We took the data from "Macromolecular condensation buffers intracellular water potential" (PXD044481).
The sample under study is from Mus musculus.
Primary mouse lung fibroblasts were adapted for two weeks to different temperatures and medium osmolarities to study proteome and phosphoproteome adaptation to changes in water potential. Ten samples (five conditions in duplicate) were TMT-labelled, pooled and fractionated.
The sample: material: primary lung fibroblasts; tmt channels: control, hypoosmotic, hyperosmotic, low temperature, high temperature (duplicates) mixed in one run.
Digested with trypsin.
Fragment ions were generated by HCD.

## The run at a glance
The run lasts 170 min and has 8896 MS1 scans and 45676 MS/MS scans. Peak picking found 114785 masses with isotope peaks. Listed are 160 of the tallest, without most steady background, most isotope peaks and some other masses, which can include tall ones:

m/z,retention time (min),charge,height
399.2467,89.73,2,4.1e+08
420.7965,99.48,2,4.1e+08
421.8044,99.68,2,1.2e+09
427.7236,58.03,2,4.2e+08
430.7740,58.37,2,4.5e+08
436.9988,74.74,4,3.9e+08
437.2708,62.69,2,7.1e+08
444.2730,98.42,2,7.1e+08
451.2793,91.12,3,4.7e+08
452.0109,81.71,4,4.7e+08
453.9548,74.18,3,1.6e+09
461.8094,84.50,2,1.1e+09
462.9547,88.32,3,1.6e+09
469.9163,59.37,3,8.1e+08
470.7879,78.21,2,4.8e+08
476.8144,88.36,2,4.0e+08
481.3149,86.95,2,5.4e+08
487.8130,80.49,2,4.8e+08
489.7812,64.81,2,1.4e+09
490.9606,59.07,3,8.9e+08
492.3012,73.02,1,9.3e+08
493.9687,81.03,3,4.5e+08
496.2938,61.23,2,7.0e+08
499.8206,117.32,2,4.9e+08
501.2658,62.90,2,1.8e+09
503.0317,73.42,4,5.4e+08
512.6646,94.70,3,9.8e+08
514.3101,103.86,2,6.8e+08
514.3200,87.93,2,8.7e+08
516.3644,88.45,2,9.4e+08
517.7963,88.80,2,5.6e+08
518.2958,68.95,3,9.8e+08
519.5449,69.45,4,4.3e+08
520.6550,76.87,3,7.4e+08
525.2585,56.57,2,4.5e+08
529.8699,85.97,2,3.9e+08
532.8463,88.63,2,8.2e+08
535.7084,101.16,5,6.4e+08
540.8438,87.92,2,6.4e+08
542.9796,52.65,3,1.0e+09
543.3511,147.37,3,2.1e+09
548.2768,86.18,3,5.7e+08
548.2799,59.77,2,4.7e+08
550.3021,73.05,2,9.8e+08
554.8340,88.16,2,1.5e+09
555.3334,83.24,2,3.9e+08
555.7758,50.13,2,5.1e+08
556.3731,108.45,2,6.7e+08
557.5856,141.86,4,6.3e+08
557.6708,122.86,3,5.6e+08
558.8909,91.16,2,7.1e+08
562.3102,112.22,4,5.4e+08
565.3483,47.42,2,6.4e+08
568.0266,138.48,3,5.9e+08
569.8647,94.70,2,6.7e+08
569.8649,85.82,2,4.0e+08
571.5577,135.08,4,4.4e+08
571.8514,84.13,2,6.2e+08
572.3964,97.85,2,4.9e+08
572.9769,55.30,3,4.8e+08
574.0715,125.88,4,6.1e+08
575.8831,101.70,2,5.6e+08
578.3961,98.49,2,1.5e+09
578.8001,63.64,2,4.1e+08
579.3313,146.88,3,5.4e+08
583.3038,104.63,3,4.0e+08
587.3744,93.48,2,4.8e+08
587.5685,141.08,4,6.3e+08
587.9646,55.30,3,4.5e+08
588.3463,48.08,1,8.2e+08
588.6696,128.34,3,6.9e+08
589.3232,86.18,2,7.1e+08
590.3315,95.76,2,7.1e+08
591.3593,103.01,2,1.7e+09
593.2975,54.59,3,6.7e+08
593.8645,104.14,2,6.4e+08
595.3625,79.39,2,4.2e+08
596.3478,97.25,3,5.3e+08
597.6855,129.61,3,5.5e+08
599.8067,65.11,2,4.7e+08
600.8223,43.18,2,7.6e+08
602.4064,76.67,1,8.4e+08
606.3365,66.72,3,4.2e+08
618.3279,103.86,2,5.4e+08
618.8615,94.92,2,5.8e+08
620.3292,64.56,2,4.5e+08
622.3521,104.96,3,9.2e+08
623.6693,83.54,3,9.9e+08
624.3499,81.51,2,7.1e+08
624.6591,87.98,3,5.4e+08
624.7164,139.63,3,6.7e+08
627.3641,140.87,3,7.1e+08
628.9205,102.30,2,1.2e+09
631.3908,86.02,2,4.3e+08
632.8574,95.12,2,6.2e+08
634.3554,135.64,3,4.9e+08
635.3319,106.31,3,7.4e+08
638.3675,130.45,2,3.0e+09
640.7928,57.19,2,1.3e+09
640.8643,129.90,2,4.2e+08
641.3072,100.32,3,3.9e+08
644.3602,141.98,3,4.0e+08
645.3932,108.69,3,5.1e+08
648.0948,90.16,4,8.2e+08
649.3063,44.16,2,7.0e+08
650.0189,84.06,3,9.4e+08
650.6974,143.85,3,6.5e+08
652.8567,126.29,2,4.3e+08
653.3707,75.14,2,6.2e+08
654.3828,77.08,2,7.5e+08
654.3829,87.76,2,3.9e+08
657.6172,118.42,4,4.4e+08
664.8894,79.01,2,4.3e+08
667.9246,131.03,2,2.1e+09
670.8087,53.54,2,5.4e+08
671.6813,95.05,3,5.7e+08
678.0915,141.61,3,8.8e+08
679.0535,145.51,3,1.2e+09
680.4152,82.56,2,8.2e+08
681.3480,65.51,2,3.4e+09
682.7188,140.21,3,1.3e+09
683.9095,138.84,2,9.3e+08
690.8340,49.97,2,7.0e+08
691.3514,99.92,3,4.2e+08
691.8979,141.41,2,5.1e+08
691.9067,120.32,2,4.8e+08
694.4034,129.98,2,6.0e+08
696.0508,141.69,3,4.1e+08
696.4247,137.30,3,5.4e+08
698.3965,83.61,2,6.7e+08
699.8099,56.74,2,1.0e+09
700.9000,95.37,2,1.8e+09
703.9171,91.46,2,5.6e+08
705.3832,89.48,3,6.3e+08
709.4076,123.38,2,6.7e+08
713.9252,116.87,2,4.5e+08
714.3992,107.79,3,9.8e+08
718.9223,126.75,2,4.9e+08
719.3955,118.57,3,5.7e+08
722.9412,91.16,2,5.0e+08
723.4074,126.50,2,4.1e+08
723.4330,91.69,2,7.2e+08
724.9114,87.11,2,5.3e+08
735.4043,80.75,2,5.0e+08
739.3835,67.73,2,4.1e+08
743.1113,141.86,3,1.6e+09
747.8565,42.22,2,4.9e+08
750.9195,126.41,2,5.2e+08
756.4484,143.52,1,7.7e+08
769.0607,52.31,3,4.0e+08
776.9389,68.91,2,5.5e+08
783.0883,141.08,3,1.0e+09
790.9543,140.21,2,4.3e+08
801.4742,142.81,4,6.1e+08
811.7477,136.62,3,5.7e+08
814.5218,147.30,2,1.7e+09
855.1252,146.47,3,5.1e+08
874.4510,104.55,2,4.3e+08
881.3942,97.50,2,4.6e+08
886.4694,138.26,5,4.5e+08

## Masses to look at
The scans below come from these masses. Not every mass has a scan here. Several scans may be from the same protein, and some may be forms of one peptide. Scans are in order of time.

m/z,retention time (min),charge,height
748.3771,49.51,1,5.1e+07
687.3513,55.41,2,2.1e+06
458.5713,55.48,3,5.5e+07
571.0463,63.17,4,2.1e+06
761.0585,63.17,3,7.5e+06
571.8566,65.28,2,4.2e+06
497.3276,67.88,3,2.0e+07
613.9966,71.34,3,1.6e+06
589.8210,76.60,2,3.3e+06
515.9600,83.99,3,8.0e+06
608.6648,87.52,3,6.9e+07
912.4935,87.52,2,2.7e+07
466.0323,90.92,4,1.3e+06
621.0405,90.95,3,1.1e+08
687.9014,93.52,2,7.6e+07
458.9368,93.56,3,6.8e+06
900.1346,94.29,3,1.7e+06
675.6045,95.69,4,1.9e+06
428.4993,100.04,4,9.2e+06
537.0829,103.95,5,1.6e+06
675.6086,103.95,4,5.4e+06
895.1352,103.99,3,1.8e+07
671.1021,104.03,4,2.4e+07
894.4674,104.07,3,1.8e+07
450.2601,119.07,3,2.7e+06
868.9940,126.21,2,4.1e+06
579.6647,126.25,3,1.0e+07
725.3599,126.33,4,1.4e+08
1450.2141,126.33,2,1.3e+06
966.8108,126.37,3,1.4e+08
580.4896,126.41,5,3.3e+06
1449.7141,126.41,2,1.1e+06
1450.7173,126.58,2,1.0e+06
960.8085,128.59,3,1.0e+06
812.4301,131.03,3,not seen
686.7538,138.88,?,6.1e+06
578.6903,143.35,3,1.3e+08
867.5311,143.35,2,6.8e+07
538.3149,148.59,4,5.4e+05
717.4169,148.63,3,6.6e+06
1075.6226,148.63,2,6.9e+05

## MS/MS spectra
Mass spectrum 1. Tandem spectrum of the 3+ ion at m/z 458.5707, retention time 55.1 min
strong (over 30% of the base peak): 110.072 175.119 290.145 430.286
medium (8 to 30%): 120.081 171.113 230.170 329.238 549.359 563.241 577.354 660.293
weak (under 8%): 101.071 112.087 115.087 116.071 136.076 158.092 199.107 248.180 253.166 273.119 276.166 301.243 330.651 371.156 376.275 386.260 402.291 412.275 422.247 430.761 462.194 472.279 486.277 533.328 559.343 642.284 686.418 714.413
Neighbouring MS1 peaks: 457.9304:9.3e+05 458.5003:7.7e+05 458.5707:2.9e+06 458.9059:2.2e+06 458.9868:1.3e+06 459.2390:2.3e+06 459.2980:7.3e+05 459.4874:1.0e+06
Identified fragments:
m/z 110.072: H immonium
m/z 112.087: R-NH3 immonium
m/z 120.081: F immonium
m/z 158.092: y1-NH3
m/z 171.113: internal-PT-CO
m/z 175.119: y1
m/z 199.107: internal-PT
m/z 230.170: whole tag
m/z 273.119: y2-NH3
m/z 290.145: y2
m/z 301.243: a1
m/z 329.238: b1
m/z 330.651: y6^2+
m/z 371.156: internal-PTGD
m/z 402.291: a2
m/z 412.275: b2-H2O
m/z 430.286: b2
m/z 462.194: y4
m/z 549.359: a3
m/z 559.343: b3-H2O
m/z 563.241: y5
m/z 577.354: b3
m/z 642.284: y6-H2O
m/z 660.293: y6
m/z 686.418: a4
m/z 714.413: b4
Leading candidate: (tmt)-VTFHPTGDDR
Chance of being right: 0.99
Source protein: Collagen alpha-1(XII) chain (Col12a1, Q60847)

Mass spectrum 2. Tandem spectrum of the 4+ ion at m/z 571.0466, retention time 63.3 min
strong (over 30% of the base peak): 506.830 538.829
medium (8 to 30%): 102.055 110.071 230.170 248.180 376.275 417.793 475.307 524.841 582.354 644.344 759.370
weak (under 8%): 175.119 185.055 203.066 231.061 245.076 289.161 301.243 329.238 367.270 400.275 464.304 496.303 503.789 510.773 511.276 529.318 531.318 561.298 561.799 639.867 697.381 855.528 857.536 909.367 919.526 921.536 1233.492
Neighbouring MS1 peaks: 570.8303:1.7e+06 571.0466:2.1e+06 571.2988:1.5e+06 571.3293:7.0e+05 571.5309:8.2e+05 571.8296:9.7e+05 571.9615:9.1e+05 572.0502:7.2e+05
Identified fragments:
m/z 102.055: E immonium
m/z 230.170: whole tag
m/z 301.243: a1
m/z 329.238: b1
m/z 367.270: y2^2+
m/z 376.275: y1
m/z 400.275: b2
m/z 417.793: y3^2+
m/z 475.307: y4^2+
m/z 524.841: y5^2+
m/z 529.318: b3
m/z 582.354: y6^2+
m/z 639.867: y7^2+
m/z 644.344: b4
m/z 697.381: y8^2+
m/z 759.370: b5
m/z 1233.492: b9
Leading candidate: (tmt)-VAEDDEDDDVDTK(tmt)K(tmt)
Chance of being right: 0.99
Source protein: Prothymosin alpha (Ptma, P26350)

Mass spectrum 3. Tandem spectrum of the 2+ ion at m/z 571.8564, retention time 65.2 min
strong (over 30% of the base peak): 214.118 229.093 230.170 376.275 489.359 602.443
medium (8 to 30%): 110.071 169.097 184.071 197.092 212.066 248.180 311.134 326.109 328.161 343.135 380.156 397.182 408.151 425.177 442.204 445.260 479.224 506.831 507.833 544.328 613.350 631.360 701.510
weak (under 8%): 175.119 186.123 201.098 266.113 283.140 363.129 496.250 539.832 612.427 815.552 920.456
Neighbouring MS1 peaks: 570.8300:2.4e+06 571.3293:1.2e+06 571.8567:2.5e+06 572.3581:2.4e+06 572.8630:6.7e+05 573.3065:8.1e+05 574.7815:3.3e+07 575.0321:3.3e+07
Identified fragments:
m/z 186.123: a2
m/z 197.092: b2-NH3
m/z 201.098: internal-NN-CO
m/z 214.118: b2
m/z 229.093: internal-NN
m/z 230.170: whole tag
m/z 311.134: b3-NH3
m/z 328.161: b3
m/z 343.135: internal-NNN
m/z 376.275: y1
m/z 425.177: b4-NH3
m/z 442.204: b4
m/z 489.359: y2
m/z 602.443: y3
m/z 701.510: y4
m/z 815.552: y5
Leading candidate: VNNNVLIK(tmt)
Chance of being right: 0.99
Source protein: Lysophospholipase D GDPD1 (Gdpd1, Q9CRY7)

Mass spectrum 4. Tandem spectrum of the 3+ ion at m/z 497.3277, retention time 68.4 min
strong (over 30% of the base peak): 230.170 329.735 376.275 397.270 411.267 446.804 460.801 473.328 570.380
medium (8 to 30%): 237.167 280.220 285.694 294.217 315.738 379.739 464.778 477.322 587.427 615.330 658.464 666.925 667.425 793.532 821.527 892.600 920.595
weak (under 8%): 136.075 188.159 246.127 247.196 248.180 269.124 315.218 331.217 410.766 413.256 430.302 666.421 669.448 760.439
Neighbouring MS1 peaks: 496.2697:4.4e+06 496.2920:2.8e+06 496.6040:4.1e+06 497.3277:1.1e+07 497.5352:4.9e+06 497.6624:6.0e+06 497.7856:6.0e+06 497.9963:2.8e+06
Identified fragments:
m/z 136.075: Y immonium
m/z 230.170: whole tag
m/z 237.167: y2^2+
m/z 285.694: y3^2+
m/z 294.217: b1^2+
m/z 329.735: b2^2+
m/z 376.275: y1
m/z 411.267: b3^2+
m/z 460.801: b4^2+
m/z 473.328: y2
m/z 570.380: y3
m/z 587.427: b1
m/z 658.464: b2
m/z 669.448: y4
m/z 793.532: a3
m/z 821.527: b3
m/z 892.600: a4
m/z 920.595: b4
Leading candidate: (tmt)-K(tmt)AYVPPK(tmt)
Chance of being right: 0.99
Source protein: Collagen alpha-1(XII) chain (Col12a1, Q60847)

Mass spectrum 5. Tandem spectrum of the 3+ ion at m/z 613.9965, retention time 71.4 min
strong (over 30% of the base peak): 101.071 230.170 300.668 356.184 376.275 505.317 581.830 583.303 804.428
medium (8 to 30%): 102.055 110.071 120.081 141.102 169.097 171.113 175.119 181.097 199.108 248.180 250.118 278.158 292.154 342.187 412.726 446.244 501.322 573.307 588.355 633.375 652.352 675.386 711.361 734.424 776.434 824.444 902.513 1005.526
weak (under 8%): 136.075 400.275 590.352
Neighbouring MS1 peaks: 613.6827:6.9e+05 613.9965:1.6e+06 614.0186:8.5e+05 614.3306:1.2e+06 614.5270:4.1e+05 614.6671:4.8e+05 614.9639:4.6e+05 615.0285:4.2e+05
Identified fragments:
m/z 102.055: E immonium
m/z 230.170: whole tag
m/z 376.275: y1
m/z 400.275: b2
m/z 501.322: b3
m/z 505.317: y2
m/z 583.303: y8^2+
m/z 588.355: b4
m/z 652.352: y3
m/z 675.386: b5
m/z 776.434: a6
m/z 804.428: b6
Leading candidate: (tmt)-GLTSSEPTSVM(ox)EK(tmt)
Chance of being right: 0.99
Source protein: Collagen alpha-1(XII) chain (Col12a1, Q60847)
Apparently also in the isolation window: (tmt)-TDHQLLPATQEK(tmt), 3+, precursor 613.68. Ions: b2 446.244, y3 633.375, b4 711.361, y4 734.424, b5 824.444, y6 902.513

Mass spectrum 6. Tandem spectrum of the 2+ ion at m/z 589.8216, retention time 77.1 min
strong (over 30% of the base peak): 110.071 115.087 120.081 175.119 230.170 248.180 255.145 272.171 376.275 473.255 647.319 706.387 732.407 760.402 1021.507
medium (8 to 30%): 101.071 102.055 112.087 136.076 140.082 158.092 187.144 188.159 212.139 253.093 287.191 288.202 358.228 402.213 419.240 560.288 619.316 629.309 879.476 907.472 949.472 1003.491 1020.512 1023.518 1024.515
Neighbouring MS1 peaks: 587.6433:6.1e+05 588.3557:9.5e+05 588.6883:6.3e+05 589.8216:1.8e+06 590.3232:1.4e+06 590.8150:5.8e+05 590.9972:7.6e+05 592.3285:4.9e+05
Identified fragments:
m/z 112.087: R-NH3 immonium
m/z 120.081: F immonium
m/z 158.092: y1-NH3
m/z 175.119: y1
m/z 230.170: whole tag
m/z 255.145: y2-NH3
m/z 272.171: y2
m/z 287.191: b1
m/z 358.228: b2
m/z 402.213: y3-NH3
m/z 419.240: y3
m/z 473.255: b3
m/z 560.288: b4
m/z 629.309: b5-H2O
m/z 647.319: b5
m/z 706.387: y6
m/z 732.407: a6
m/z 760.402: b6
m/z 879.476: a7
m/z 907.472: b7
Leading candidate: (tmt)-GADSSIFPR
Chance of being right: 0.99
Source protein: Phospholipid-transporting ATPase IH (Atp11a, P98197) (or a close relative)

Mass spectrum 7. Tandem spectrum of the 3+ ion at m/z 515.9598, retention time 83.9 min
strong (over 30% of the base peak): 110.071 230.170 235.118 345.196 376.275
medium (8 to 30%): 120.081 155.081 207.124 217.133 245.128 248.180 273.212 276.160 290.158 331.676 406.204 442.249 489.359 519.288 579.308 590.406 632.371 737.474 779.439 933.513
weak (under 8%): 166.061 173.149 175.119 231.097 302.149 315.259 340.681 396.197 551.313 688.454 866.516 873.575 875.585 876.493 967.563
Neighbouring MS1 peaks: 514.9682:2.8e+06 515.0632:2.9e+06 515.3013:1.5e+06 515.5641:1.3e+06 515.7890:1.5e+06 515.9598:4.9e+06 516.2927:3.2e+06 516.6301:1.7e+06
Identified fragments:
m/z 110.071: H immonium
m/z 120.081: F immonium
m/z 207.124: internal-PH-CO
m/z 230.170: whole tag
m/z 231.097: internal-TE
m/z 235.118: internal-PH
m/z 290.158: b3^2+
m/z 331.676: b4-H2O^2+
m/z 340.681: b4^2+
m/z 345.196: b1
m/z 376.275: y1
m/z 396.197: b5-H2O^2+
m/z 442.249: b2
m/z 489.359: y2
m/z 551.313: a3
m/z 579.308: b3
m/z 590.406: y3
m/z 737.474: y4
m/z 866.516: y5
m/z 967.563: y6
Leading candidate: (tmt)-DPHTEFTLK(tmt)
Chance of being right: 0.99
Source protein: Collagen alpha-1(XII) chain (Col12a1, Q60847)

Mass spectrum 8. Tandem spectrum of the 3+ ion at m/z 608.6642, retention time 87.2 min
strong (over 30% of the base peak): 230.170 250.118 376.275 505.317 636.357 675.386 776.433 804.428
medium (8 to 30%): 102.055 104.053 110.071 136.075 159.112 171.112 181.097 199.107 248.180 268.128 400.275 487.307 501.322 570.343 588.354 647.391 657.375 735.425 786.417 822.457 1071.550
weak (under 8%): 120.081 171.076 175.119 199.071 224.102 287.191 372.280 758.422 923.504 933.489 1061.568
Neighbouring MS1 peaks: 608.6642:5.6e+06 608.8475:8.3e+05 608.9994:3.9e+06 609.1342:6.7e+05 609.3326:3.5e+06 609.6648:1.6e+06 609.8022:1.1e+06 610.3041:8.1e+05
Against scan 5, the neutral mass is about 16.00 Da lighter. Shared peaks include scan 5's b2, b3, b4, b5, b6, y1 and y2. Shifted by that mass: that scan's y3 to 636.357.
Identified fragments:
m/z 102.055: E immonium
m/z 104.053: M immonium
m/z 171.112: internal-PT-CO
m/z 181.097: internal-PT-H2O
m/z 199.107: internal-PT
m/z 230.170: whole tag
m/z 287.191: b1
m/z 372.280: a2
m/z 376.275: y1
m/z 400.275: b2
m/z 487.307: y2-H2O
m/z 501.322: b3
m/z 505.317: y2
m/z 570.343: b4-H2O
m/z 588.354: b4
m/z 636.357: y3
m/z 647.391: a5
m/z 657.375: b5-H2O
m/z 675.386: b5
m/z 735.425: y4
m/z 776.433: a6
m/z 786.417: b6-H2O
m/z 804.428: b6
m/z 822.457: y5
m/z 923.504: y6
m/z 1071.550: b9-H2O
Leading candidate: (tmt)-GLTSSEPTSVMEK(tmt)
Chance of being right: 0.99
Source protein: Collagen alpha-1(XII) chain (Col12a1, Q60847)

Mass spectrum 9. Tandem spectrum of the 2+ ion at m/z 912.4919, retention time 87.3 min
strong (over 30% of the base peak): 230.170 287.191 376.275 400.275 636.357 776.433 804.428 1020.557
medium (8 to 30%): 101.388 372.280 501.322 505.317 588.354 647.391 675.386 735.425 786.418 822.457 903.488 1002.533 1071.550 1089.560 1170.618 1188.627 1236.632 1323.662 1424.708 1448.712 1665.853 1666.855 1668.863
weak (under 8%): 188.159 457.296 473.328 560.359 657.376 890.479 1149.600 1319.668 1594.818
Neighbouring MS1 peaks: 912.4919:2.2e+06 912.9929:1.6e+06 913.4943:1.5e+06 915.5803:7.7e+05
Same neutral mass as scan 8, at another charge and at about the same time. Recurring here: scan 8's b4, b5, b6, y1, y2, y3, y4 and y5.
Identified fragments:
m/z 230.170: whole tag
m/z 287.191: b1
m/z 372.280: a2
m/z 376.275: y1
m/z 400.275: b2
m/z 473.328: a3
m/z 501.322: b3
m/z 505.317: y2
m/z 560.359: a4
m/z 588.354: b4
m/z 636.357: y3
m/z 647.391: a5
m/z 657.376: b5-H2O
m/z 675.386: b5
m/z 735.425: y4
m/z 776.433: a6
m/z 786.418: b6-H2O
m/z 804.428: b6
m/z 822.457: y5
m/z 903.488: parent-H2O^2+
m/z 1002.533: b8
m/z 1020.557: y7
m/z 1071.550: b9-H2O
m/z 1089.560: b9
m/z 1149.600: y8
m/z 1170.618: b10-H2O
m/z 1188.627: b10
m/z 1236.632: y9
m/z 1319.668: b11
m/z 1323.662: y10
m/z 1424.708: y11
m/z 1448.712: b12
Leading candidate: (tmt)-GLTSSEPTSVMEK(tmt)
Chance of being right: 0.99
Source protein: Collagen alpha-1(XII) chain (Col12a1, Q60847)

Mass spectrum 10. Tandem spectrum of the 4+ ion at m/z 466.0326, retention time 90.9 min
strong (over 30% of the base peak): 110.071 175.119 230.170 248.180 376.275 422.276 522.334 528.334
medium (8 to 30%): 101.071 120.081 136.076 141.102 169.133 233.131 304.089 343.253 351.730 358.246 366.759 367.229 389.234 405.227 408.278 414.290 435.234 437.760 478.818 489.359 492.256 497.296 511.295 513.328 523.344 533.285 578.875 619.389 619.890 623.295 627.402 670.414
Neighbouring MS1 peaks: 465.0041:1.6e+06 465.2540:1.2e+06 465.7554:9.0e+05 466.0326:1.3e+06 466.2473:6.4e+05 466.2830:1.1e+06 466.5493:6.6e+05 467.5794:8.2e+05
Identified fragments:
m/z 101.071: Q immonium
m/z 175.119: y1
m/z 230.170: whole tag
m/z 358.246: b2^2+
m/z 405.227: y3
m/z 422.276: b3^2+
m/z 478.818: b4^2+
m/z 513.328: b5-H2O^2+
m/z 522.334: b5^2+
m/z 533.285: y4
m/z 578.875: b6^2+
Leading candidate: (tmt)-K(tmt)QQISLATQMVR
Chance of being right: 0.99
Source protein: T-complex protein 1 subunit epsilon (Cct5, P80316)

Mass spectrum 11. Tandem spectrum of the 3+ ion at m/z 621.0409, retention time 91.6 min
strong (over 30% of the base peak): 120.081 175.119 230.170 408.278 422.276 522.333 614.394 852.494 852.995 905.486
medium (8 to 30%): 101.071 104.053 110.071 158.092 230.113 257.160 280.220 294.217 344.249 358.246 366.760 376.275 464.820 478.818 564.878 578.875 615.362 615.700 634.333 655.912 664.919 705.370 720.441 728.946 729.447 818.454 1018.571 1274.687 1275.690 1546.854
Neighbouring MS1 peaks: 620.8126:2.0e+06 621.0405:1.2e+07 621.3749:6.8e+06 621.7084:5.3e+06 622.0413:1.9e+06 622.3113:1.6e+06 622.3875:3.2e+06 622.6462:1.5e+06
The same neutral mass as scan 10, at another charge. Shared peaks include scan 10's b2^2+, b3^2+, b4^2+, b5^2+, b6^2+ and y1.
Identified fragments:
m/z 101.071: Q immonium
m/z 104.053: M immonium
m/z 158.092: y1-NH3
m/z 175.119: y1
m/z 230.113: internal-TQ
m/z 230.170: whole tag
m/z 257.160: y2-NH3
m/z 294.217: b1^2+
m/z 358.246: b2^2+
m/z 422.276: b3^2+
m/z 478.818: b4^2+
m/z 522.333: b5^2+
m/z 578.875: b6^2+
m/z 614.394: b7^2+
m/z 615.362: parent-NH3^3+
m/z 615.700: parent-NH3^3+ isotope
m/z 634.333: y5
m/z 655.912: b8-H2O^2+
m/z 664.919: b8^2+
m/z 705.370: y6
m/z 720.441: b9-NH3^2+
m/z 728.946: b9^2+
m/z 729.447: b9^2+ isotope
m/z 818.454: y7
m/z 905.486: y8
m/z 1018.571: y9
m/z 1274.687: y11
m/z 1275.690: y11 isotope
Leading candidate: (tmt)-K(tmt)QQISLATQMVR
Chance of being right: 0.99
Source protein: T-complex protein 1 subunit epsilon (Cct5, P80316)

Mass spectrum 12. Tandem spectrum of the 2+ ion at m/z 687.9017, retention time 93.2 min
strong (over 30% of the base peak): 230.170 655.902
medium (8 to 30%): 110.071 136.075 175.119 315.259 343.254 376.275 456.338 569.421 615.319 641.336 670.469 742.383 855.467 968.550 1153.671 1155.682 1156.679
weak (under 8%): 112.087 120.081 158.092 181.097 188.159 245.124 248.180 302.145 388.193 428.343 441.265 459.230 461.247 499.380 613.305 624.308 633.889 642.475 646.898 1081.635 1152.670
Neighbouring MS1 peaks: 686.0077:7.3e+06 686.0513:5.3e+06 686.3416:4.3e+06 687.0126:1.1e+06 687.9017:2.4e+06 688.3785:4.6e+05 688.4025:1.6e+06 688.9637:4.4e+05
Identified fragments:
m/z 112.087: R-NH3 immonium
m/z 158.092: y1-NH3
m/z 175.119: y1
m/z 230.170: whole tag
m/z 245.124: y2-NH3
m/z 302.145: y3-NH3
m/z 315.259: a1
m/z 343.254: b1
m/z 428.343: a2
m/z 456.338: b2
m/z 459.230: internal-LTPM(ox)
m/z 461.247: y5
m/z 569.421: b3
m/z 641.336: y7-CH4SO
m/z 642.475: a4
m/z 655.902: parent-CH4SO^2+
m/z 670.469: b4
m/z 742.383: y8-CH4SO
m/z 855.467: y9-CH4SO
m/z 968.550: y10-CH4SO
Leading candidate: (tmt)-ILLTPM(ox)AAGSR
Chance of being right: 0.99
Source protein: Collagen alpha-1(XII) chain (Col12a1, Q60847)

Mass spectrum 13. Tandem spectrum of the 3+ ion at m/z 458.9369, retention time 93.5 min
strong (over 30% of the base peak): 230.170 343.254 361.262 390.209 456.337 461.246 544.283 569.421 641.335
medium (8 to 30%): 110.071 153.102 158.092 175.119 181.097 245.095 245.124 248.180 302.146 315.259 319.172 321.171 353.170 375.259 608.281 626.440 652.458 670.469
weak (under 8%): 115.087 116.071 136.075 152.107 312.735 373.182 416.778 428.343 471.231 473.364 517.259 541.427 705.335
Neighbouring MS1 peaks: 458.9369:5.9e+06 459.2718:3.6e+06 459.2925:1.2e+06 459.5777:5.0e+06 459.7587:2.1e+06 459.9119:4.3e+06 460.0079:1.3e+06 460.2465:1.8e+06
The same neutral mass as scan 12, in a different charge state and at about the same time. Recurring here: that scan's b1, b2, b3, b4, y1 and y5.
Identified fragments:
m/z 158.092: y1-NH3
m/z 175.119: y1
m/z 230.170: whole tag
m/z 245.095: internal-PM(ox)
m/z 245.124: y2-NH3
m/z 302.146: y3-NH3
m/z 315.259: a1
m/z 319.172: y3
m/z 321.171: y7-CH4SO^2+
m/z 343.254: b1
m/z 353.170: y7^2+
m/z 373.182: y4-NH3
m/z 390.209: y4
m/z 428.343: a2
m/z 456.337: b2
m/z 461.246: y5
m/z 541.427: a3
m/z 544.283: y6-CH4SO
m/z 569.421: b3
m/z 608.281: y6
m/z 641.335: y7-CH4SO
m/z 652.458: b4-H2O
m/z 670.469: b4
m/z 705.335: y7
Leading candidate: (tmt)-ILLTPM(ox)AAGSR
Chance of being right: 0.99
Source protein: Collagen alpha-1(XII) chain (Col12a1, Q60847)

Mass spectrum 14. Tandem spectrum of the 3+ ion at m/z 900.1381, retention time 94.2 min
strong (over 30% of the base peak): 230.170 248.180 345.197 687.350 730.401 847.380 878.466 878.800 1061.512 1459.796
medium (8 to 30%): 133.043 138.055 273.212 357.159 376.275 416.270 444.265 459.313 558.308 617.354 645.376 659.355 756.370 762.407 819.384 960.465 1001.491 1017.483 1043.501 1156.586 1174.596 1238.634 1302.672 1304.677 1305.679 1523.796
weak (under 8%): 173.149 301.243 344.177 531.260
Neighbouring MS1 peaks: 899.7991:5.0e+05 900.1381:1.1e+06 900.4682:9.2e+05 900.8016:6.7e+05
Identified fragments:
m/z 133.043: C(cam) immonium
m/z 230.170: whole tag
m/z 345.197: b1
m/z 376.275: y1
m/z 416.270: a2
m/z 444.265: b2
m/z 459.313: y2-CH4SO
m/z 558.308: b3
m/z 645.376: y4-CH4SO
m/z 659.355: a4
m/z 687.350: b4
m/z 730.401: y9-CH4SO^2+
m/z 762.407: y9^2+
m/z 819.384: a5
m/z 847.380: b5
m/z 878.466: parent-CH4SO^3+
m/z 878.800: parent-CH4SO^3+ isotope
m/z 960.465: b6
m/z 1043.501: b7-H2O
m/z 1061.512: b7
m/z 1156.586: b8-H2O
m/z 1174.596: b8
m/z 1459.796: y9-CH4SO
m/z 1523.796: y9
Leading candidate: (tmt)-DVNEC(cam)LTIPEAC(cam)K(tmt)GEM(ox)K(tmt) isolated at M+1
Chance of being right: 0.90
Alternative assignments: (tmt)-DVNEC(cam)LTIP(ox)EAC(cam)K(tmt)GEMK(tmt) isolated at M+1 (0.10)
The site of the modification is ambiguous.
Source protein: EGF-containing fibulin-like extracellular matrix protein 2 (Efemp2, Q9WVJ9)

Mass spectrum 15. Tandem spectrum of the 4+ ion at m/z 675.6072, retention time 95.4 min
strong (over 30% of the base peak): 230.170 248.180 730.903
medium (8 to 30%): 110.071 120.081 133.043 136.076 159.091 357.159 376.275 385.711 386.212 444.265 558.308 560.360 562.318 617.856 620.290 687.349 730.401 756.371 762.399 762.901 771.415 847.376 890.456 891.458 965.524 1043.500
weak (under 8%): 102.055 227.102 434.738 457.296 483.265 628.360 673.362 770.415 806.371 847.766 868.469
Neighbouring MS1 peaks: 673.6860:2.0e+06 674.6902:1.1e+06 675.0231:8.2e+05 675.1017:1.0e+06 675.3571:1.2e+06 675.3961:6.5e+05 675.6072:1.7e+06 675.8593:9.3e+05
Identified fragments:
m/z 102.055: E immonium
m/z 133.043: C(cam) immonium
m/z 230.170: whole tag
m/z 376.275: y1
m/z 444.265: b2
m/z 558.308: b3
m/z 687.349: b4
m/z 730.401: y9-CH4SO^2+
m/z 730.903: y9-CH4SO^2+ isotope
m/z 762.399: y9^2+
m/z 762.901: y9^2+ isotope
m/z 847.376: b5
m/z 1043.500: b7-H2O
Leading candidate: (tmt)-DVNEC(cam)LTIPEAC(cam)K(tmt)GEM(ox)K(tmt) isolated at M+2
Chance of being right: 0.70
Alternative assignments: (tmt)-DVNEC(cam)LTIP(ox)EAC(cam)K(tmt)GEMK(tmt) isolated at M+2 (0.05)
The site of the modification is ambiguous.
Source protein: EGF-containing fibulin-like extracellular matrix protein 2 (Efemp2, Q9WVJ9), if the peptide is right

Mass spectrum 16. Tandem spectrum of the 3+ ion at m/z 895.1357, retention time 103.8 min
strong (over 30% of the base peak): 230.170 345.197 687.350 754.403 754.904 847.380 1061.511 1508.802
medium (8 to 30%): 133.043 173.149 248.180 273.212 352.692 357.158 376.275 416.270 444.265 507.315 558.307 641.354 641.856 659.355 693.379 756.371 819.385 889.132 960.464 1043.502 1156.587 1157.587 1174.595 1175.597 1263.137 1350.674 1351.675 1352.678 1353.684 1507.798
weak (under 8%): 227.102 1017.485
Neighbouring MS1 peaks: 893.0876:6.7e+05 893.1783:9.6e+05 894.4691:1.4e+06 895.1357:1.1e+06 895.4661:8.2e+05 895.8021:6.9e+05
Identified fragments:
m/z 133.043: C(cam) immonium
m/z 227.102: internal-PE
m/z 230.170: whole tag
m/z 345.197: b1
m/z 376.275: y1
m/z 416.270: a2
m/z 444.265: b2
m/z 507.315: y2
m/z 558.307: b3
m/z 641.354: y7^2+
m/z 641.856: y7^2+ isotope
m/z 659.355: a4
m/z 687.350: b4
m/z 693.379: y4
m/z 754.403: y9^2+
m/z 754.904: y9^2+ isotope
m/z 819.385: a5
m/z 847.380: b5
m/z 960.464: b6
m/z 1043.502: b7-H2O
m/z 1061.511: b7
m/z 1156.587: b8-H2O
m/z 1157.587: b8-H2O isotope
m/z 1174.595: b8
m/z 1175.597: b8 isotope
m/z 1507.798: y9
m/z 1508.802: y9 isotope
Leading candidate: (tmt)-DVNEC(cam)LTIPEAC(cam)K(tmt)GEMK(tmt) isolated at M+2
Chance of being right: 0.99
Source protein: EGF-containing fibulin-like extracellular matrix protein 2 (Efemp2, Q9WVJ9)

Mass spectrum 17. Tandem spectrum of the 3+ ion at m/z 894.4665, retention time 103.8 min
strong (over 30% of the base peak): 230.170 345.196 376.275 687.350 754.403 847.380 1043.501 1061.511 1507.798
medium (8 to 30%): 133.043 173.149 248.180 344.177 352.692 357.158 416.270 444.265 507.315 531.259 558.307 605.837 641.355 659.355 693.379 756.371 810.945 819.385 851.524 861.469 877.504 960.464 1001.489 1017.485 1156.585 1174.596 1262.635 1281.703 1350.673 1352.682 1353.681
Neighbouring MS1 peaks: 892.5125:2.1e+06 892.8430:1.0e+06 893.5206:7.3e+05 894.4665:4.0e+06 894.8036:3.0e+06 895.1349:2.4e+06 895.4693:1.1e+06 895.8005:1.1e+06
Identified fragments:
m/z 133.043: C(cam) immonium
m/z 230.170: whole tag
m/z 345.196: b1
m/z 376.275: y1
m/z 416.270: a2
m/z 444.265: b2
m/z 507.315: y2
m/z 558.307: b3
m/z 605.837: y6^2+
m/z 641.355: y7^2+
m/z 659.355: a4
m/z 687.350: b4
m/z 693.379: y4
m/z 754.403: y9^2+
m/z 810.945: y10^2+
m/z 819.385: a5
m/z 847.380: b5
m/z 861.469: y11^2+
m/z 960.464: b6
m/z 1043.501: b7-H2O
m/z 1061.511: b7
m/z 1156.585: b8-H2O
m/z 1174.596: b8
m/z 1281.703: y7
m/z 1507.798: y9
Leading candidate: (tmt)-DVNEC(cam)LTIPEAC(cam)K(tmt)GEMK(tmt)
Chance of being right: 0.99
Source protein: EGF-containing fibulin-like extracellular matrix protein 2 (Efemp2, Q9WVJ9)

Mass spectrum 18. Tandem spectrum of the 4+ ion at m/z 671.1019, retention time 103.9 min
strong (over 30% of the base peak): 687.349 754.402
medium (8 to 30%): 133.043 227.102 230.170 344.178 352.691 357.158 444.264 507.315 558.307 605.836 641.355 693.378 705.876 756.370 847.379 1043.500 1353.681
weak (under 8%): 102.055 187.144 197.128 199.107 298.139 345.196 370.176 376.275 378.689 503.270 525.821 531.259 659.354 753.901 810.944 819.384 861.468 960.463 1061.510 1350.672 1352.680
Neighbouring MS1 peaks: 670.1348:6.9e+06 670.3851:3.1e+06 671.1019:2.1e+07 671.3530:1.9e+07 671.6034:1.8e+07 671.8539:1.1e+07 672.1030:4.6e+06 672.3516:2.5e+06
Same neutral mass as scan 17, in a different charge state and at about the same time. Shared peaks include scan 17's y1, y2, y4, y6^2+, y7^2+, y9^2+, y10^2+ and y11^2+.
Identified fragments:
m/z 102.055: E immonium
m/z 133.043: C(cam) immonium
m/z 199.107: internal-PE-CO
m/z 227.102: internal-PE
m/z 230.170: whole tag
m/z 298.139: internal-PEA
m/z 345.196: b1
m/z 376.275: y1
m/z 444.264: b2
m/z 503.270: y9^3+
m/z 507.315: y2
m/z 525.821: y5^2+
m/z 558.307: b3
m/z 605.836: y6^2+
m/z 641.355: y7^2+
m/z 659.354: a4
m/z 687.349: b4
m/z 693.378: y4
m/z 705.876: y8^2+
m/z 754.402: y9^2+
m/z 810.944: y10^2+
m/z 819.384: a5
m/z 847.379: b5
m/z 861.468: y11^2+
m/z 960.463: b6
m/z 1043.500: b7-H2O
m/z 1061.510: b7
Leading candidate: (tmt)-DVNEC(cam)LTIPEAC(cam)K(tmt)GEMK(tmt)
Chance of being right: 0.99
Source protein: EGF-containing fibulin-like extracellular matrix protein 2 (Efemp2, Q9WVJ9)

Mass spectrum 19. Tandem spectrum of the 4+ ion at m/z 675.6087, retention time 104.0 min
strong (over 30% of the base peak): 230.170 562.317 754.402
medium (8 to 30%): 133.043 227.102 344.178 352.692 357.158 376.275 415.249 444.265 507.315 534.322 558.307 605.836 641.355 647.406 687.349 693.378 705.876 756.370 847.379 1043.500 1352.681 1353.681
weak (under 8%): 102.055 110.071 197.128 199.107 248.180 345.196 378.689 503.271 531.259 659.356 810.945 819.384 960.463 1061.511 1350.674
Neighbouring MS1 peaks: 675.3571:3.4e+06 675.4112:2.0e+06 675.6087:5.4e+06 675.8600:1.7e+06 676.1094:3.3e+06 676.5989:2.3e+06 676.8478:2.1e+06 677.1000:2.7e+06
Identified fragments:
m/z 102.055: E immonium
m/z 133.043: C(cam) immonium
m/z 230.170: whole tag
m/z 345.196: b1
m/z 376.275: y1
m/z 444.265: b2
m/z 507.315: y2
m/z 558.307: b3
m/z 605.836: y6^2+
m/z 641.355: y7^2+
m/z 659.356: a4
m/z 687.349: b4
m/z 693.378: y4
m/z 705.876: y8^2+
m/z 819.384: a5
m/z 847.379: b5
m/z 960.463: b6
m/z 1043.500: b7-H2O
m/z 1061.511: b7
Leading candidate: (tmt)-DVNEC(cam)LTIP(ox)EAC(cam)K(tmt)GEMK(tmt) isolated at M+2
Chance of being right: 0.90
Source protein: EGF-containing fibulin-like extracellular matrix protein 2 (Efemp2, Q9WVJ9)

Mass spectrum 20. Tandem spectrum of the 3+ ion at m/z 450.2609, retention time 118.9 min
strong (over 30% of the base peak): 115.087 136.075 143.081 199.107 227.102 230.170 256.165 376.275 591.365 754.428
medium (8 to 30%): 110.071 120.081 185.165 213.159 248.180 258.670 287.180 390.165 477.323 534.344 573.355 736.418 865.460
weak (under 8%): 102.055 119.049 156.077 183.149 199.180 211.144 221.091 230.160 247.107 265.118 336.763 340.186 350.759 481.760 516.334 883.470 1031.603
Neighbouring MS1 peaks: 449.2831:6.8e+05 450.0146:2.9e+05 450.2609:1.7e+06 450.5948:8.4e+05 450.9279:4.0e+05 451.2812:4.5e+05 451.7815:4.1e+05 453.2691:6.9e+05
Identified fragments: nothing assigned
Leading candidate: no peptide assigned

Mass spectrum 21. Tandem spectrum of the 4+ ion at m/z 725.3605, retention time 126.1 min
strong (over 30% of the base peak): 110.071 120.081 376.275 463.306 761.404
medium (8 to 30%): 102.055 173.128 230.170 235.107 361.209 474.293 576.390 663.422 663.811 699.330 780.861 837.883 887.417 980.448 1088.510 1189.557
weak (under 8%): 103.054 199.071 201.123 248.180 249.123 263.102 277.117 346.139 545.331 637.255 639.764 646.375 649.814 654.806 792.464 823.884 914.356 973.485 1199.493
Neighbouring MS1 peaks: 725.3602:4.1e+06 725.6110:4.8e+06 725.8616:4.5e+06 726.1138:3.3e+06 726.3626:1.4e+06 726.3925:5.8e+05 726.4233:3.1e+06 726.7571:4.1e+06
Identified fragments:
m/z 102.055: E immonium
m/z 110.071: H immonium
m/z 120.081: F immonium
m/z 173.128: internal-SL-CO
m/z 201.123: internal-SL
m/z 230.170: whole tag
m/z 235.107: internal-AY
m/z 249.123: internal-FE-CO
m/z 263.102: internal-DF
m/z 277.117: internal-FE
m/z 361.209: b1
m/z 376.275: y1
m/z 463.306: y2
m/z 474.293: b2
m/z 545.331: b3
m/z 576.390: y3
m/z 637.255: internal-PDDTHA
m/z 646.375: b4
m/z 654.806: b10-H2O^2+
m/z 663.422: y4
m/z 663.811: b10^2+
m/z 699.330: b11^2+
m/z 761.404: b5
m/z 780.861: b12^2+
m/z 792.464: y5
m/z 837.883: b13^2+
m/z 887.417: b14^2+
m/z 973.485: b7
m/z 980.448: b16^2+
m/z 1088.510: b8
m/z 1189.557: b9
Leading candidate: (tmt)-MIATDPDDTHAYNVADFESLSK(tmt)
Chance of being right: 0.99
Source protein: Collagen alpha-1(XII) chain (Col12a1, Q60847)

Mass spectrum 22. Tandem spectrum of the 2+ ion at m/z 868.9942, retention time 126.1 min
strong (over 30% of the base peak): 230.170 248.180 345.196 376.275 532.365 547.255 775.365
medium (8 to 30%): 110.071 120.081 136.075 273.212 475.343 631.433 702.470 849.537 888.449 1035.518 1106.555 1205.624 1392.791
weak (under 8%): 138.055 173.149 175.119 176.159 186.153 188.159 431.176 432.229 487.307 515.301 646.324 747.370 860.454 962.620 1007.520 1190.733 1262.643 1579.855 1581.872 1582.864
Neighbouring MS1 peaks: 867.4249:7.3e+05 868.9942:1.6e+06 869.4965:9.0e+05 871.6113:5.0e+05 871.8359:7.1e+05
Identified fragments:
m/z 120.081: F immonium
m/z 230.170: whole tag
m/z 345.196: b1
m/z 376.275: y1
m/z 431.176: internal-SDVE
m/z 432.229: b2
m/z 475.343: y2
m/z 532.365: y3
m/z 547.255: b3
m/z 631.433: y4
m/z 646.324: b4
m/z 702.470: y5
m/z 747.370: a5
m/z 775.365: b5
m/z 849.537: y6
m/z 860.454: a6
m/z 888.449: b6
m/z 962.620: y7
m/z 1007.520: a7
m/z 1035.518: b7
m/z 1106.555: b8
m/z 1190.733: y9
m/z 1205.624: b9
m/z 1262.643: b10
m/z 1392.791: y11
Leading candidate: (tmt)-N(deam)SDVEIFAVGVK(tmt)
Chance of being right: 0.99
Source protein: Collagen alpha-1(XII) chain (Col12a1, Q60847)

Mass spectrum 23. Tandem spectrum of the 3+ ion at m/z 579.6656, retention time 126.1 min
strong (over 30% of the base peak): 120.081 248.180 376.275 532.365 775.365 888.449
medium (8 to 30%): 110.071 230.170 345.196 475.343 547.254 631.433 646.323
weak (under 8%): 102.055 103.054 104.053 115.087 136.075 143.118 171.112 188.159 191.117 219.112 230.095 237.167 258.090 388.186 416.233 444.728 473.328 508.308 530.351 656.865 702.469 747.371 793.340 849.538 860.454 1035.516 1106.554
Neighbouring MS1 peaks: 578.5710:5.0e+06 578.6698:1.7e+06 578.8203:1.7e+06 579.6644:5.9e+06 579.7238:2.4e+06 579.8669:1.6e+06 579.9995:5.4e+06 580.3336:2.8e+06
Same neutral mass as scan 22, in a different charge state and at about the same time. The peaks in common include scan 22's b7, b8, y1, y2, y3, y4, y5 and y6.
Identified fragments:
m/z 102.055: E immonium
m/z 120.081: F immonium
m/z 143.118: internal-AV-CO
m/z 171.112: internal-AV
m/z 191.117: internal-FA-CO
m/z 219.112: internal-FA
m/z 230.170: whole tag
m/z 345.196: b1
m/z 376.275: y1
m/z 475.343: y2
m/z 532.365: y3
m/z 547.254: b3
m/z 631.433: y4
m/z 646.323: b4
m/z 702.469: y5
m/z 747.371: a5
m/z 775.365: b5
m/z 849.538: y6
m/z 860.454: a6
m/z 888.449: b6
m/z 1035.516: b7
m/z 1106.554: b8
Leading candidate: (tmt)-N(deam)SDVEIFAVGVK(tmt)
Chance of being right: 0.99
Source protein: Collagen alpha-1(XII) chain (Col12a1, Q60847)

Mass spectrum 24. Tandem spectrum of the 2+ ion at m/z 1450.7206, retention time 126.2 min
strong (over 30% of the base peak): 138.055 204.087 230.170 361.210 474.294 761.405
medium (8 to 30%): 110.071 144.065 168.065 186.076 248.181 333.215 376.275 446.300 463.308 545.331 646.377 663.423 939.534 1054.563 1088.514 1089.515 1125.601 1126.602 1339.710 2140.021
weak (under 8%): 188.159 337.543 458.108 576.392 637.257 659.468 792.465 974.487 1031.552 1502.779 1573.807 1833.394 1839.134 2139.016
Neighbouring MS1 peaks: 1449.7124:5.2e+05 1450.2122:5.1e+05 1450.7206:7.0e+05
Identified fragments:
m/z 110.071: H immonium
m/z 230.170: whole tag
m/z 333.215: a1
m/z 361.210: b1
m/z 376.275: y1
m/z 446.300: a2
m/z 463.308: y2
m/z 474.294: b2
m/z 545.331: b3
m/z 576.392: y3
m/z 637.257: internal-PDDTHA
m/z 646.377: b4
m/z 663.423: y4
m/z 761.405: b5
m/z 792.465: y5
m/z 939.534: y6
m/z 1054.563: y7
m/z 1088.514: b8
m/z 1089.515: b8 isotope
m/z 1125.601: y8
m/z 1126.602: y8 isotope
m/z 1573.807: y12
m/z 2139.016: y17
m/z 2140.021: y17 isotope
Leading candidate: (tmt)-MIATDPDDTHAYN(deam)VADFESLSK(tmt) isolated at M+1
Chance of being right: 0.75
Alternative assignments: (tmt)-MIATDPDDTHAYNVADFESLSK(tmt) isolated at M+2 (0.10)
The 1 Da shift has two readings: isotope or deamidation.
Source protein: Collagen alpha-1(XII) chain (Col12a1, Q60847)

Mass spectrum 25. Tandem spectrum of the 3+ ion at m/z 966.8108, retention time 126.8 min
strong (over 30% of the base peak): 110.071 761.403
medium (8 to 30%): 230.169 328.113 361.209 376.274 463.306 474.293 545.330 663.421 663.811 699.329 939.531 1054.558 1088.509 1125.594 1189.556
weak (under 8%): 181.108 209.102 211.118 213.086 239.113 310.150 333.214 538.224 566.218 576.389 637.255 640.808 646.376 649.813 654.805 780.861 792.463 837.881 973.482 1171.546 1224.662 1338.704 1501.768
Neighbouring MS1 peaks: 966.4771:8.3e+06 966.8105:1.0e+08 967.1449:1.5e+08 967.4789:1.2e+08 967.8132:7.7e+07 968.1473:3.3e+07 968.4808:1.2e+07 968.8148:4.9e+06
The same neutral mass as scan 21, at another charge. The peaks in common include that scan's b11^2+, b12^2+, b13^2+, y1, y2, y3, y4 and y5.
Identified fragments:
m/z 110.071: H immonium
m/z 181.108: internal-HA-CO
m/z 209.102: internal-HA
m/z 211.118: internal-TH-CO
m/z 213.086: internal-DP
m/z 230.169: whole tag
m/z 239.113: internal-TH
m/z 310.150: internal-THA
m/z 328.113: internal-DPD
m/z 333.214: a1
m/z 361.209: b1
m/z 376.274: y1
m/z 463.306: y2
m/z 474.293: b2
m/z 545.330: b3
m/z 566.218: internal-PDDTH
m/z 576.389: y3
m/z 637.255: internal-PDDTHA
m/z 646.376: b4
m/z 654.805: b10-H2O^2+
m/z 663.421: y4
m/z 663.811: b10^2+
m/z 699.329: b11^2+
m/z 761.403: b5
m/z 780.861: b12^2+
m/z 792.463: y5
m/z 837.881: b13^2+
m/z 939.531: y6
m/z 973.482: b7
m/z 1054.558: y7
m/z 1088.509: b8
m/z 1125.594: y8
m/z 1171.546: b9-H2O
m/z 1189.556: b9
m/z 1224.662: y9
m/z 1338.704: y10
m/z 1501.768: y11
Leading candidate: (tmt)-MIATDPDDTHAYNVADFESLSK(tmt)
Chance of being right: 0.99
Source protein: Collagen alpha-1(XII) chain (Col12a1, Q60847)

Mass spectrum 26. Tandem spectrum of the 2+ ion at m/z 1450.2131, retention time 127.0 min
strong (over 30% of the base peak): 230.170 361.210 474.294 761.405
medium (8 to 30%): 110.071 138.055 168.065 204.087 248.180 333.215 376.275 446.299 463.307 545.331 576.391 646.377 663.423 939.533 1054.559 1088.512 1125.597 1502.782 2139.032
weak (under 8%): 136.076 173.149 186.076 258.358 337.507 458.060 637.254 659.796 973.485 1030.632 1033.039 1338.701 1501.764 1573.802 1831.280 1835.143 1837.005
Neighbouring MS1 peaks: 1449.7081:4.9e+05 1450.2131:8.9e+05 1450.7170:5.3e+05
Identified fragments:
m/z 110.071: H immonium
m/z 136.076: Y immonium
m/z 230.170: whole tag
m/z 333.215: a1
m/z 361.210: b1
m/z 376.275: y1
m/z 446.299: a2
m/z 463.307: y2
m/z 474.294: b2
m/z 545.331: b3
m/z 576.391: y3
m/z 637.254: internal-PDDTHA
m/z 646.377: b4
m/z 663.423: y4
m/z 761.405: b5
m/z 939.533: y6
m/z 973.485: b7
m/z 1054.559: y7
m/z 1088.512: b8
m/z 1125.597: y8
m/z 1338.701: y10
m/z 1501.764: y11
Leading candidate: (tmt)-MIATDPDDTHAYNVADFESLSK(tmt) isolated at M+1
Chance of being right: 0.99
Source protein: Collagen alpha-1(XII) chain (Col12a1, Q60847)

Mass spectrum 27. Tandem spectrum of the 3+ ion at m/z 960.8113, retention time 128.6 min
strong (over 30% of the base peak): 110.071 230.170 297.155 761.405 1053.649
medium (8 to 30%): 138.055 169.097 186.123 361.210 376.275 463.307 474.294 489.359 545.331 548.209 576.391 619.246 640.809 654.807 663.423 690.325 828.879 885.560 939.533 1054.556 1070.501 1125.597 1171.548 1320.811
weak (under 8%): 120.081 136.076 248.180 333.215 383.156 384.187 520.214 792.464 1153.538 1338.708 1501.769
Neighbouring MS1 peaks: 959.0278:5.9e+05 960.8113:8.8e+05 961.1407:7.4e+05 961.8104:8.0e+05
Identified fragments:
m/z 110.071: H immonium
m/z 120.081: F immonium
m/z 136.076: Y immonium
m/z 230.170: whole tag
m/z 333.215: a1
m/z 361.210: b1
m/z 376.275: y1
m/z 463.307: y2
m/z 474.294: b2
m/z 545.331: b3
m/z 548.209: internal-PD(-h2o)DTH
m/z 576.391: y3
m/z 619.246: internal-PD(-h2o)DTHA
m/z 654.807: b10^2+
m/z 663.423: y4
m/z 690.325: b11^2+
m/z 761.405: b5
m/z 792.464: y5
m/z 828.879: b13^2+
m/z 939.533: y6
m/z 1054.556: y7
m/z 1070.501: b8
m/z 1125.597: y8
m/z 1153.538: b9-H2O
m/z 1171.548: b9
m/z 1338.708: y10
m/z 1501.769: y11
Leading candidate: (tmt)-MIATDPD(-h2o)DTHAYNVADFESLSK(tmt)
Chance of being right: 0.45
Alternative assignments: (tmt)-MIATDPDD(-h2o)THAYNVADFESLSK(tmt) (0.45)
The site of the modification is ambiguous.
Source protein: Collagen alpha-1(XII) chain (Col12a1, Q60847)

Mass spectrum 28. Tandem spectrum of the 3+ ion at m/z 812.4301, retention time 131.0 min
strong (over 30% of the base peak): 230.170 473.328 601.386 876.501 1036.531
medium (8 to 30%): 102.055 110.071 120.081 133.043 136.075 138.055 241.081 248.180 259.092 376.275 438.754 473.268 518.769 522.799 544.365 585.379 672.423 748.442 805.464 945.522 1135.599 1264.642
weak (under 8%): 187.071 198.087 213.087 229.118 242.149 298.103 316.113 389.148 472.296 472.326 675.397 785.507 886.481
Identified fragments:
m/z 102.055: E immonium
m/z 133.043: C(cam) immonium
m/z 136.075: Y immonium
m/z 187.071: internal-EG
m/z 229.118: internal-VE
m/z 230.170: whole tag
m/z 241.081: internal-EE-H2O
m/z 242.149: internal-GAL
m/z 259.092: internal-EE
m/z 298.103: internal-EEG-H2O
m/z 316.113: internal-EEG
m/z 376.275: y1
m/z 389.148: internal-C(cam)VE
m/z 472.296: b2
m/z 473.328: y2
m/z 544.365: y3
m/z 585.379: b3
m/z 601.386: y4
m/z 672.423: y5
m/z 748.442: b4
m/z 785.507: y6
m/z 805.464: b5
m/z 876.501: b6
m/z 1036.531: b7
m/z 1135.599: b8
m/z 1264.642: b9
Leading candidate: (tmt)-LELYGAC(cam)VEEEGALAGAPK(tmt)
Chance of being right: 0.99
Source protein: Rhotekin (Rtkn, Q8C6B2)

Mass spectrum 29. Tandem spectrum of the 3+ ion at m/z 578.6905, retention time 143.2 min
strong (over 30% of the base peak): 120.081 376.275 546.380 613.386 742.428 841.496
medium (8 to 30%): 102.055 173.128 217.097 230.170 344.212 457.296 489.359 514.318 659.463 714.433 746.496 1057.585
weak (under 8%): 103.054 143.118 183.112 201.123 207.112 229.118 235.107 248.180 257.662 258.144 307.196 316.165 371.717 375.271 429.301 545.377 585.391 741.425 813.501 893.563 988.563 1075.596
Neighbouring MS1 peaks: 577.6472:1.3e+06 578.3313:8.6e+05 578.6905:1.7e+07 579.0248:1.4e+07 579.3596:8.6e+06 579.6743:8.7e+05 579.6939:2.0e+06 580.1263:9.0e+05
Identified fragments:
m/z 102.055: E immonium
m/z 120.081: F immonium
m/z 173.128: internal-SL-CO
m/z 183.112: internal-SL-H2O
m/z 201.123: internal-SL
m/z 207.112: internal-FS-CO
m/z 217.097: internal-FS-H2O
m/z 229.118: internal-VE
m/z 230.170: whole tag
m/z 235.107: internal-FS
m/z 258.144: internal-SLG
m/z 344.212: b1
m/z 376.275: y1
m/z 429.301: a2
m/z 457.296: b2
m/z 489.359: y2
m/z 514.318: b3
m/z 546.380: y3
m/z 585.391: a4
m/z 613.386: b4
m/z 659.463: y4
m/z 714.433: a5
m/z 742.428: b5
m/z 746.496: y5
m/z 813.501: a6
m/z 841.496: b6
m/z 893.563: y6
m/z 988.563: b7
m/z 1057.585: b8-H2O
m/z 1075.596: b8
Leading candidate: (tmt)-NIGVEVFSLGIK(tmt)
Chance of being right: 0.99
Source protein: Collagen alpha-1(XII) chain (Col12a1, Q60847)

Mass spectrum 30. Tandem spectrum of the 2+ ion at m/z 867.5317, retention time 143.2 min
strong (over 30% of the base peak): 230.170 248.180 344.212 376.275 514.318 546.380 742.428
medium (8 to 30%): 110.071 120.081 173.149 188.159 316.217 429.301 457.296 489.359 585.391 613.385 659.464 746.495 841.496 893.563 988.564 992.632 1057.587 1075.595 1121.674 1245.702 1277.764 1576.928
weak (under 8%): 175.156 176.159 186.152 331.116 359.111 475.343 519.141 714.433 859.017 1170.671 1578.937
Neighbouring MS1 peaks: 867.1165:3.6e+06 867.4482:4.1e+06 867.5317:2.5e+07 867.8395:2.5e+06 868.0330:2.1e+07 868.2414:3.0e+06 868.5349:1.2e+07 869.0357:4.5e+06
Same neutral mass as scan 29, at another charge and at about the same time. Recurring here: scan 29's b7, b8, y1, y2, y3, y4, y5 and y6.
Identified fragments:
m/z 120.081: F immonium
m/z 230.170: whole tag
m/z 316.217: a1
m/z 344.212: b1
m/z 376.275: y1
m/z 429.301: a2
m/z 457.296: b2
m/z 489.359: y2
m/z 514.318: b3
m/z 546.380: y3
m/z 585.391: a4
m/z 613.385: b4
m/z 659.464: y4
m/z 714.433: a5
m/z 742.428: b5
m/z 746.495: y5
m/z 841.496: b6
m/z 859.017: parent-NH3^2+
m/z 893.563: y6
m/z 988.564: b7
m/z 992.632: y7
m/z 1057.587: b8-H2O
m/z 1075.595: b8
m/z 1121.674: y8
m/z 1170.671: b9-H2O
m/z 1245.702: b10
m/z 1277.764: y10
Leading candidate: (tmt)-NIGVEVFSLGIK(tmt)
Chance of being right: 0.99
Source protein: Collagen alpha-1(XII) chain (Col12a1, Q60847)

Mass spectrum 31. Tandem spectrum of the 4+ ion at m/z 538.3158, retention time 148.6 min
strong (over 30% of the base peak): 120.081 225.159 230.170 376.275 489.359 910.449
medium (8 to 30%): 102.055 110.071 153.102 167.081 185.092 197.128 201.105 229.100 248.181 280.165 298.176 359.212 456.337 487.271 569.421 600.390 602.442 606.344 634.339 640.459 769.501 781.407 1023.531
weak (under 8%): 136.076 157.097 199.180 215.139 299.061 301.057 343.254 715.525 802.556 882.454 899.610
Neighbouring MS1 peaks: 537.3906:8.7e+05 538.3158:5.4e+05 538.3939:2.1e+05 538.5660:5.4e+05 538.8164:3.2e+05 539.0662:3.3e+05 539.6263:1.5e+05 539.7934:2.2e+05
Identified fragments:
m/z 102.055: E immonium
m/z 120.081: F immonium
m/z 157.097: internal-PS-CO
m/z 167.081: internal-PS-H2O
m/z 185.092: internal-PS
m/z 201.105: internal-PM-CO
m/z 229.100: internal-PM
m/z 230.170: whole tag
m/z 280.165: internal-PSI-H2O
m/z 298.176: internal-PSI
m/z 359.212: b1
m/z 376.275: y1
m/z 487.271: b2
m/z 489.359: y2
m/z 602.442: y3
m/z 606.344: a3
m/z 634.339: b3
m/z 715.525: y4
m/z 781.407: b4
m/z 802.556: y5
m/z 882.454: a5
m/z 899.610: y6
m/z 910.449: b5
m/z 1023.531: b6
Leading candidate: (tmt)-EQFFEIPMPSIILK(tmt)
Chance of being right: 0.99
Source protein: Lysophospholipase D GDPD1 (Gdpd1, Q9CRY7)

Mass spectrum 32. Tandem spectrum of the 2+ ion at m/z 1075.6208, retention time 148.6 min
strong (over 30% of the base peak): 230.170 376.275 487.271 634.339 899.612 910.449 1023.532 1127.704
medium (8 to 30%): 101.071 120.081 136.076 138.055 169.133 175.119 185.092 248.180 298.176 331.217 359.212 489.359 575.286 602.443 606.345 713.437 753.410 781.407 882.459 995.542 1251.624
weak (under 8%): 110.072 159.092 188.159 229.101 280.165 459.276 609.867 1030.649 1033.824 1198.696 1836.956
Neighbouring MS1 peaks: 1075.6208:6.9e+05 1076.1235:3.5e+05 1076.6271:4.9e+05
Same neutral mass as scan 31, at another charge and at about the same time. The peaks in common include scan 31's b3, b4, b5, b6, y1, y2, y3 and y6.
Identified fragments:
m/z 101.071: Q immonium
m/z 120.081: F immonium
m/z 185.092: internal-PS
m/z 229.101: internal-PM
m/z 230.170: whole tag
m/z 280.165: internal-PSI-H2O
m/z 298.176: internal-PSI
m/z 331.217: a1
m/z 359.212: b1
m/z 376.275: y1
m/z 459.276: a2
m/z 487.271: b2
m/z 489.359: y2
m/z 602.443: y3
m/z 606.345: a3
m/z 634.339: b3
m/z 753.410: a4
m/z 781.407: b4
m/z 882.459: a5
m/z 899.612: y6
m/z 910.449: b5
m/z 995.542: a6
m/z 1023.532: b6
m/z 1030.649: y7
m/z 1127.704: y8
m/z 1251.624: b8
Leading candidate: (tmt)-EQFFEIPMPSIILK(tmt)
Chance of being right: 0.99
Source protein: Lysophospholipase D GDPD1 (Gdpd1, Q9CRY7)

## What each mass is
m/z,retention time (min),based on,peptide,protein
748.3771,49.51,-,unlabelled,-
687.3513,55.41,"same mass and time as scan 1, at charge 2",(tmt)-VTFHPTGDDR,Col12a1
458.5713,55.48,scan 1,(tmt)-VTFHPTGDDR,Col12a1
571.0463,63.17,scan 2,(tmt)-VAEDDEDDDVDTK(tmt)K(tmt),Ptma
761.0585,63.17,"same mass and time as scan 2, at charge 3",(tmt)-VAEDDEDDDVDTK(tmt)K(tmt),Ptma
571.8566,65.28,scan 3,VNNNVLIK(tmt),Gdpd1
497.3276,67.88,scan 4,(tmt)-K(tmt)AYVPPK(tmt),Col12a1
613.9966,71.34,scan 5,(tmt)-GLTSSEPTSVM(ox)EK(tmt),Col12a1
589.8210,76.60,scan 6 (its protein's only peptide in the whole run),(tmt)-GADSSIFPR,Atp11a (or a close relative) (rests on one peptide)
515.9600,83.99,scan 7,(tmt)-DPHTEFTLK(tmt),Col12a1
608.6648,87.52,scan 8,(tmt)-GLTSSEPTSVMEK(tmt),Col12a1
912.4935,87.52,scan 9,(tmt)-GLTSSEPTSVMEK(tmt),Col12a1
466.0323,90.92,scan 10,(tmt)-K(tmt)QQISLATQMVR,Cct5
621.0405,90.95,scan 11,(tmt)-K(tmt)QQISLATQMVR,Cct5
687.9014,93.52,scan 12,(tmt)-ILLTPM(ox)AAGSR,Col12a1
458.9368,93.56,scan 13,(tmt)-ILLTPM(ox)AAGSR,Col12a1
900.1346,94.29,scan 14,(tmt)-DVNEC(cam)LTIPEAC(cam)K(tmt)GEM(ox)K(tmt) isolated at M+1 (site uncertain),Efemp2
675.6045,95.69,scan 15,(tmt)-DVNEC(cam)LTIPEAC(cam)K(tmt)GEM(ox)K(tmt) isolated at M+2 (uncertain),"Efemp2, if the peptide is right"
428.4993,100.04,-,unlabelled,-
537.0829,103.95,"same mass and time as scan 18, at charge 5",(tmt)-DVNEC(cam)LTIPEAC(cam)K(tmt)GEMK(tmt),Efemp2
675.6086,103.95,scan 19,(tmt)-DVNEC(cam)LTIP(ox)EAC(cam)K(tmt)GEMK(tmt) isolated at M+2,Efemp2
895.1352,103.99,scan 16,(tmt)-DVNEC(cam)LTIPEAC(cam)K(tmt)GEMK(tmt) isolated at M+2,Efemp2
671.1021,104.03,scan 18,(tmt)-DVNEC(cam)LTIPEAC(cam)K(tmt)GEMK(tmt),Efemp2
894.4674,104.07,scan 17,(tmt)-DVNEC(cam)LTIPEAC(cam)K(tmt)GEMK(tmt),Efemp2
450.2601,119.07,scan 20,unlabelled,-
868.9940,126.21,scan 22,(tmt)-N(deam)SDVEIFAVGVK(tmt),Col12a1
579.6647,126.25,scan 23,(tmt)-N(deam)SDVEIFAVGVK(tmt),Col12a1
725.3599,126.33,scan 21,(tmt)-MIATDPDDTHAYNVADFESLSK(tmt),Col12a1
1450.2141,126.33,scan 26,(tmt)-MIATDPDDTHAYNVADFESLSK(tmt) isolated at M+1,Col12a1
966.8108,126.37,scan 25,(tmt)-MIATDPDDTHAYNVADFESLSK(tmt),Col12a1
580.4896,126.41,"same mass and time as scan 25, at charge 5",(tmt)-MIATDPDDTHAYNVADFESLSK(tmt),Col12a1
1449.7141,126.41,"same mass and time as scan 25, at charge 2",(tmt)-MIATDPDDTHAYNVADFESLSK(tmt),Col12a1
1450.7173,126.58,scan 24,(tmt)-MIATDPDDTHAYN(deam)VADFESLSK(tmt) isolated at M+1 (uncertain),Col12a1
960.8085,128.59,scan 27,(tmt)-MIATDPD(-h2o)DTHAYNVADFESLSK(tmt) (site uncertain),Col12a1
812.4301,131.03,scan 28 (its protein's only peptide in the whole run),(tmt)-LELYGAC(cam)VEEEGALAGAPK(tmt),Rtkn (rests on one peptide)
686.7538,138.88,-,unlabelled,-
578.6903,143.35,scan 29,(tmt)-NIGVEVFSLGIK(tmt),Col12a1
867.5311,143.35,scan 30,(tmt)-NIGVEVFSLGIK(tmt),Col12a1
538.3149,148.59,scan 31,(tmt)-EQFFEIPMPSIILK(tmt),Gdpd1
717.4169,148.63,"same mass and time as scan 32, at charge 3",(tmt)-EQFFEIPMPSIILK(tmt),Gdpd1
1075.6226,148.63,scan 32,(tmt)-EQFFEIPMPSIILK(tmt),Gdpd1

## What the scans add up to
- Scans 1, 4, 5, 7, 8, 9, 12, 13, 21, 22, 23, 24, 25, 26, 27, 29 and 30: 8 peptides of Collagen alpha-1(XII) chain (Col12a1, Q60847). These scans cover residues 266-277, 366-376, 409-421, 487-495, 566-577, 630-636, 1119-1128 and 1345-1366 of its 3120 residues.
- Scans 3, 31 and 32: 2 peptides of Lysophospholipase D GDPD1 (Gdpd1, Q9CRY7). These scans cover residues 154-161 and 224-237 of its 314 residues.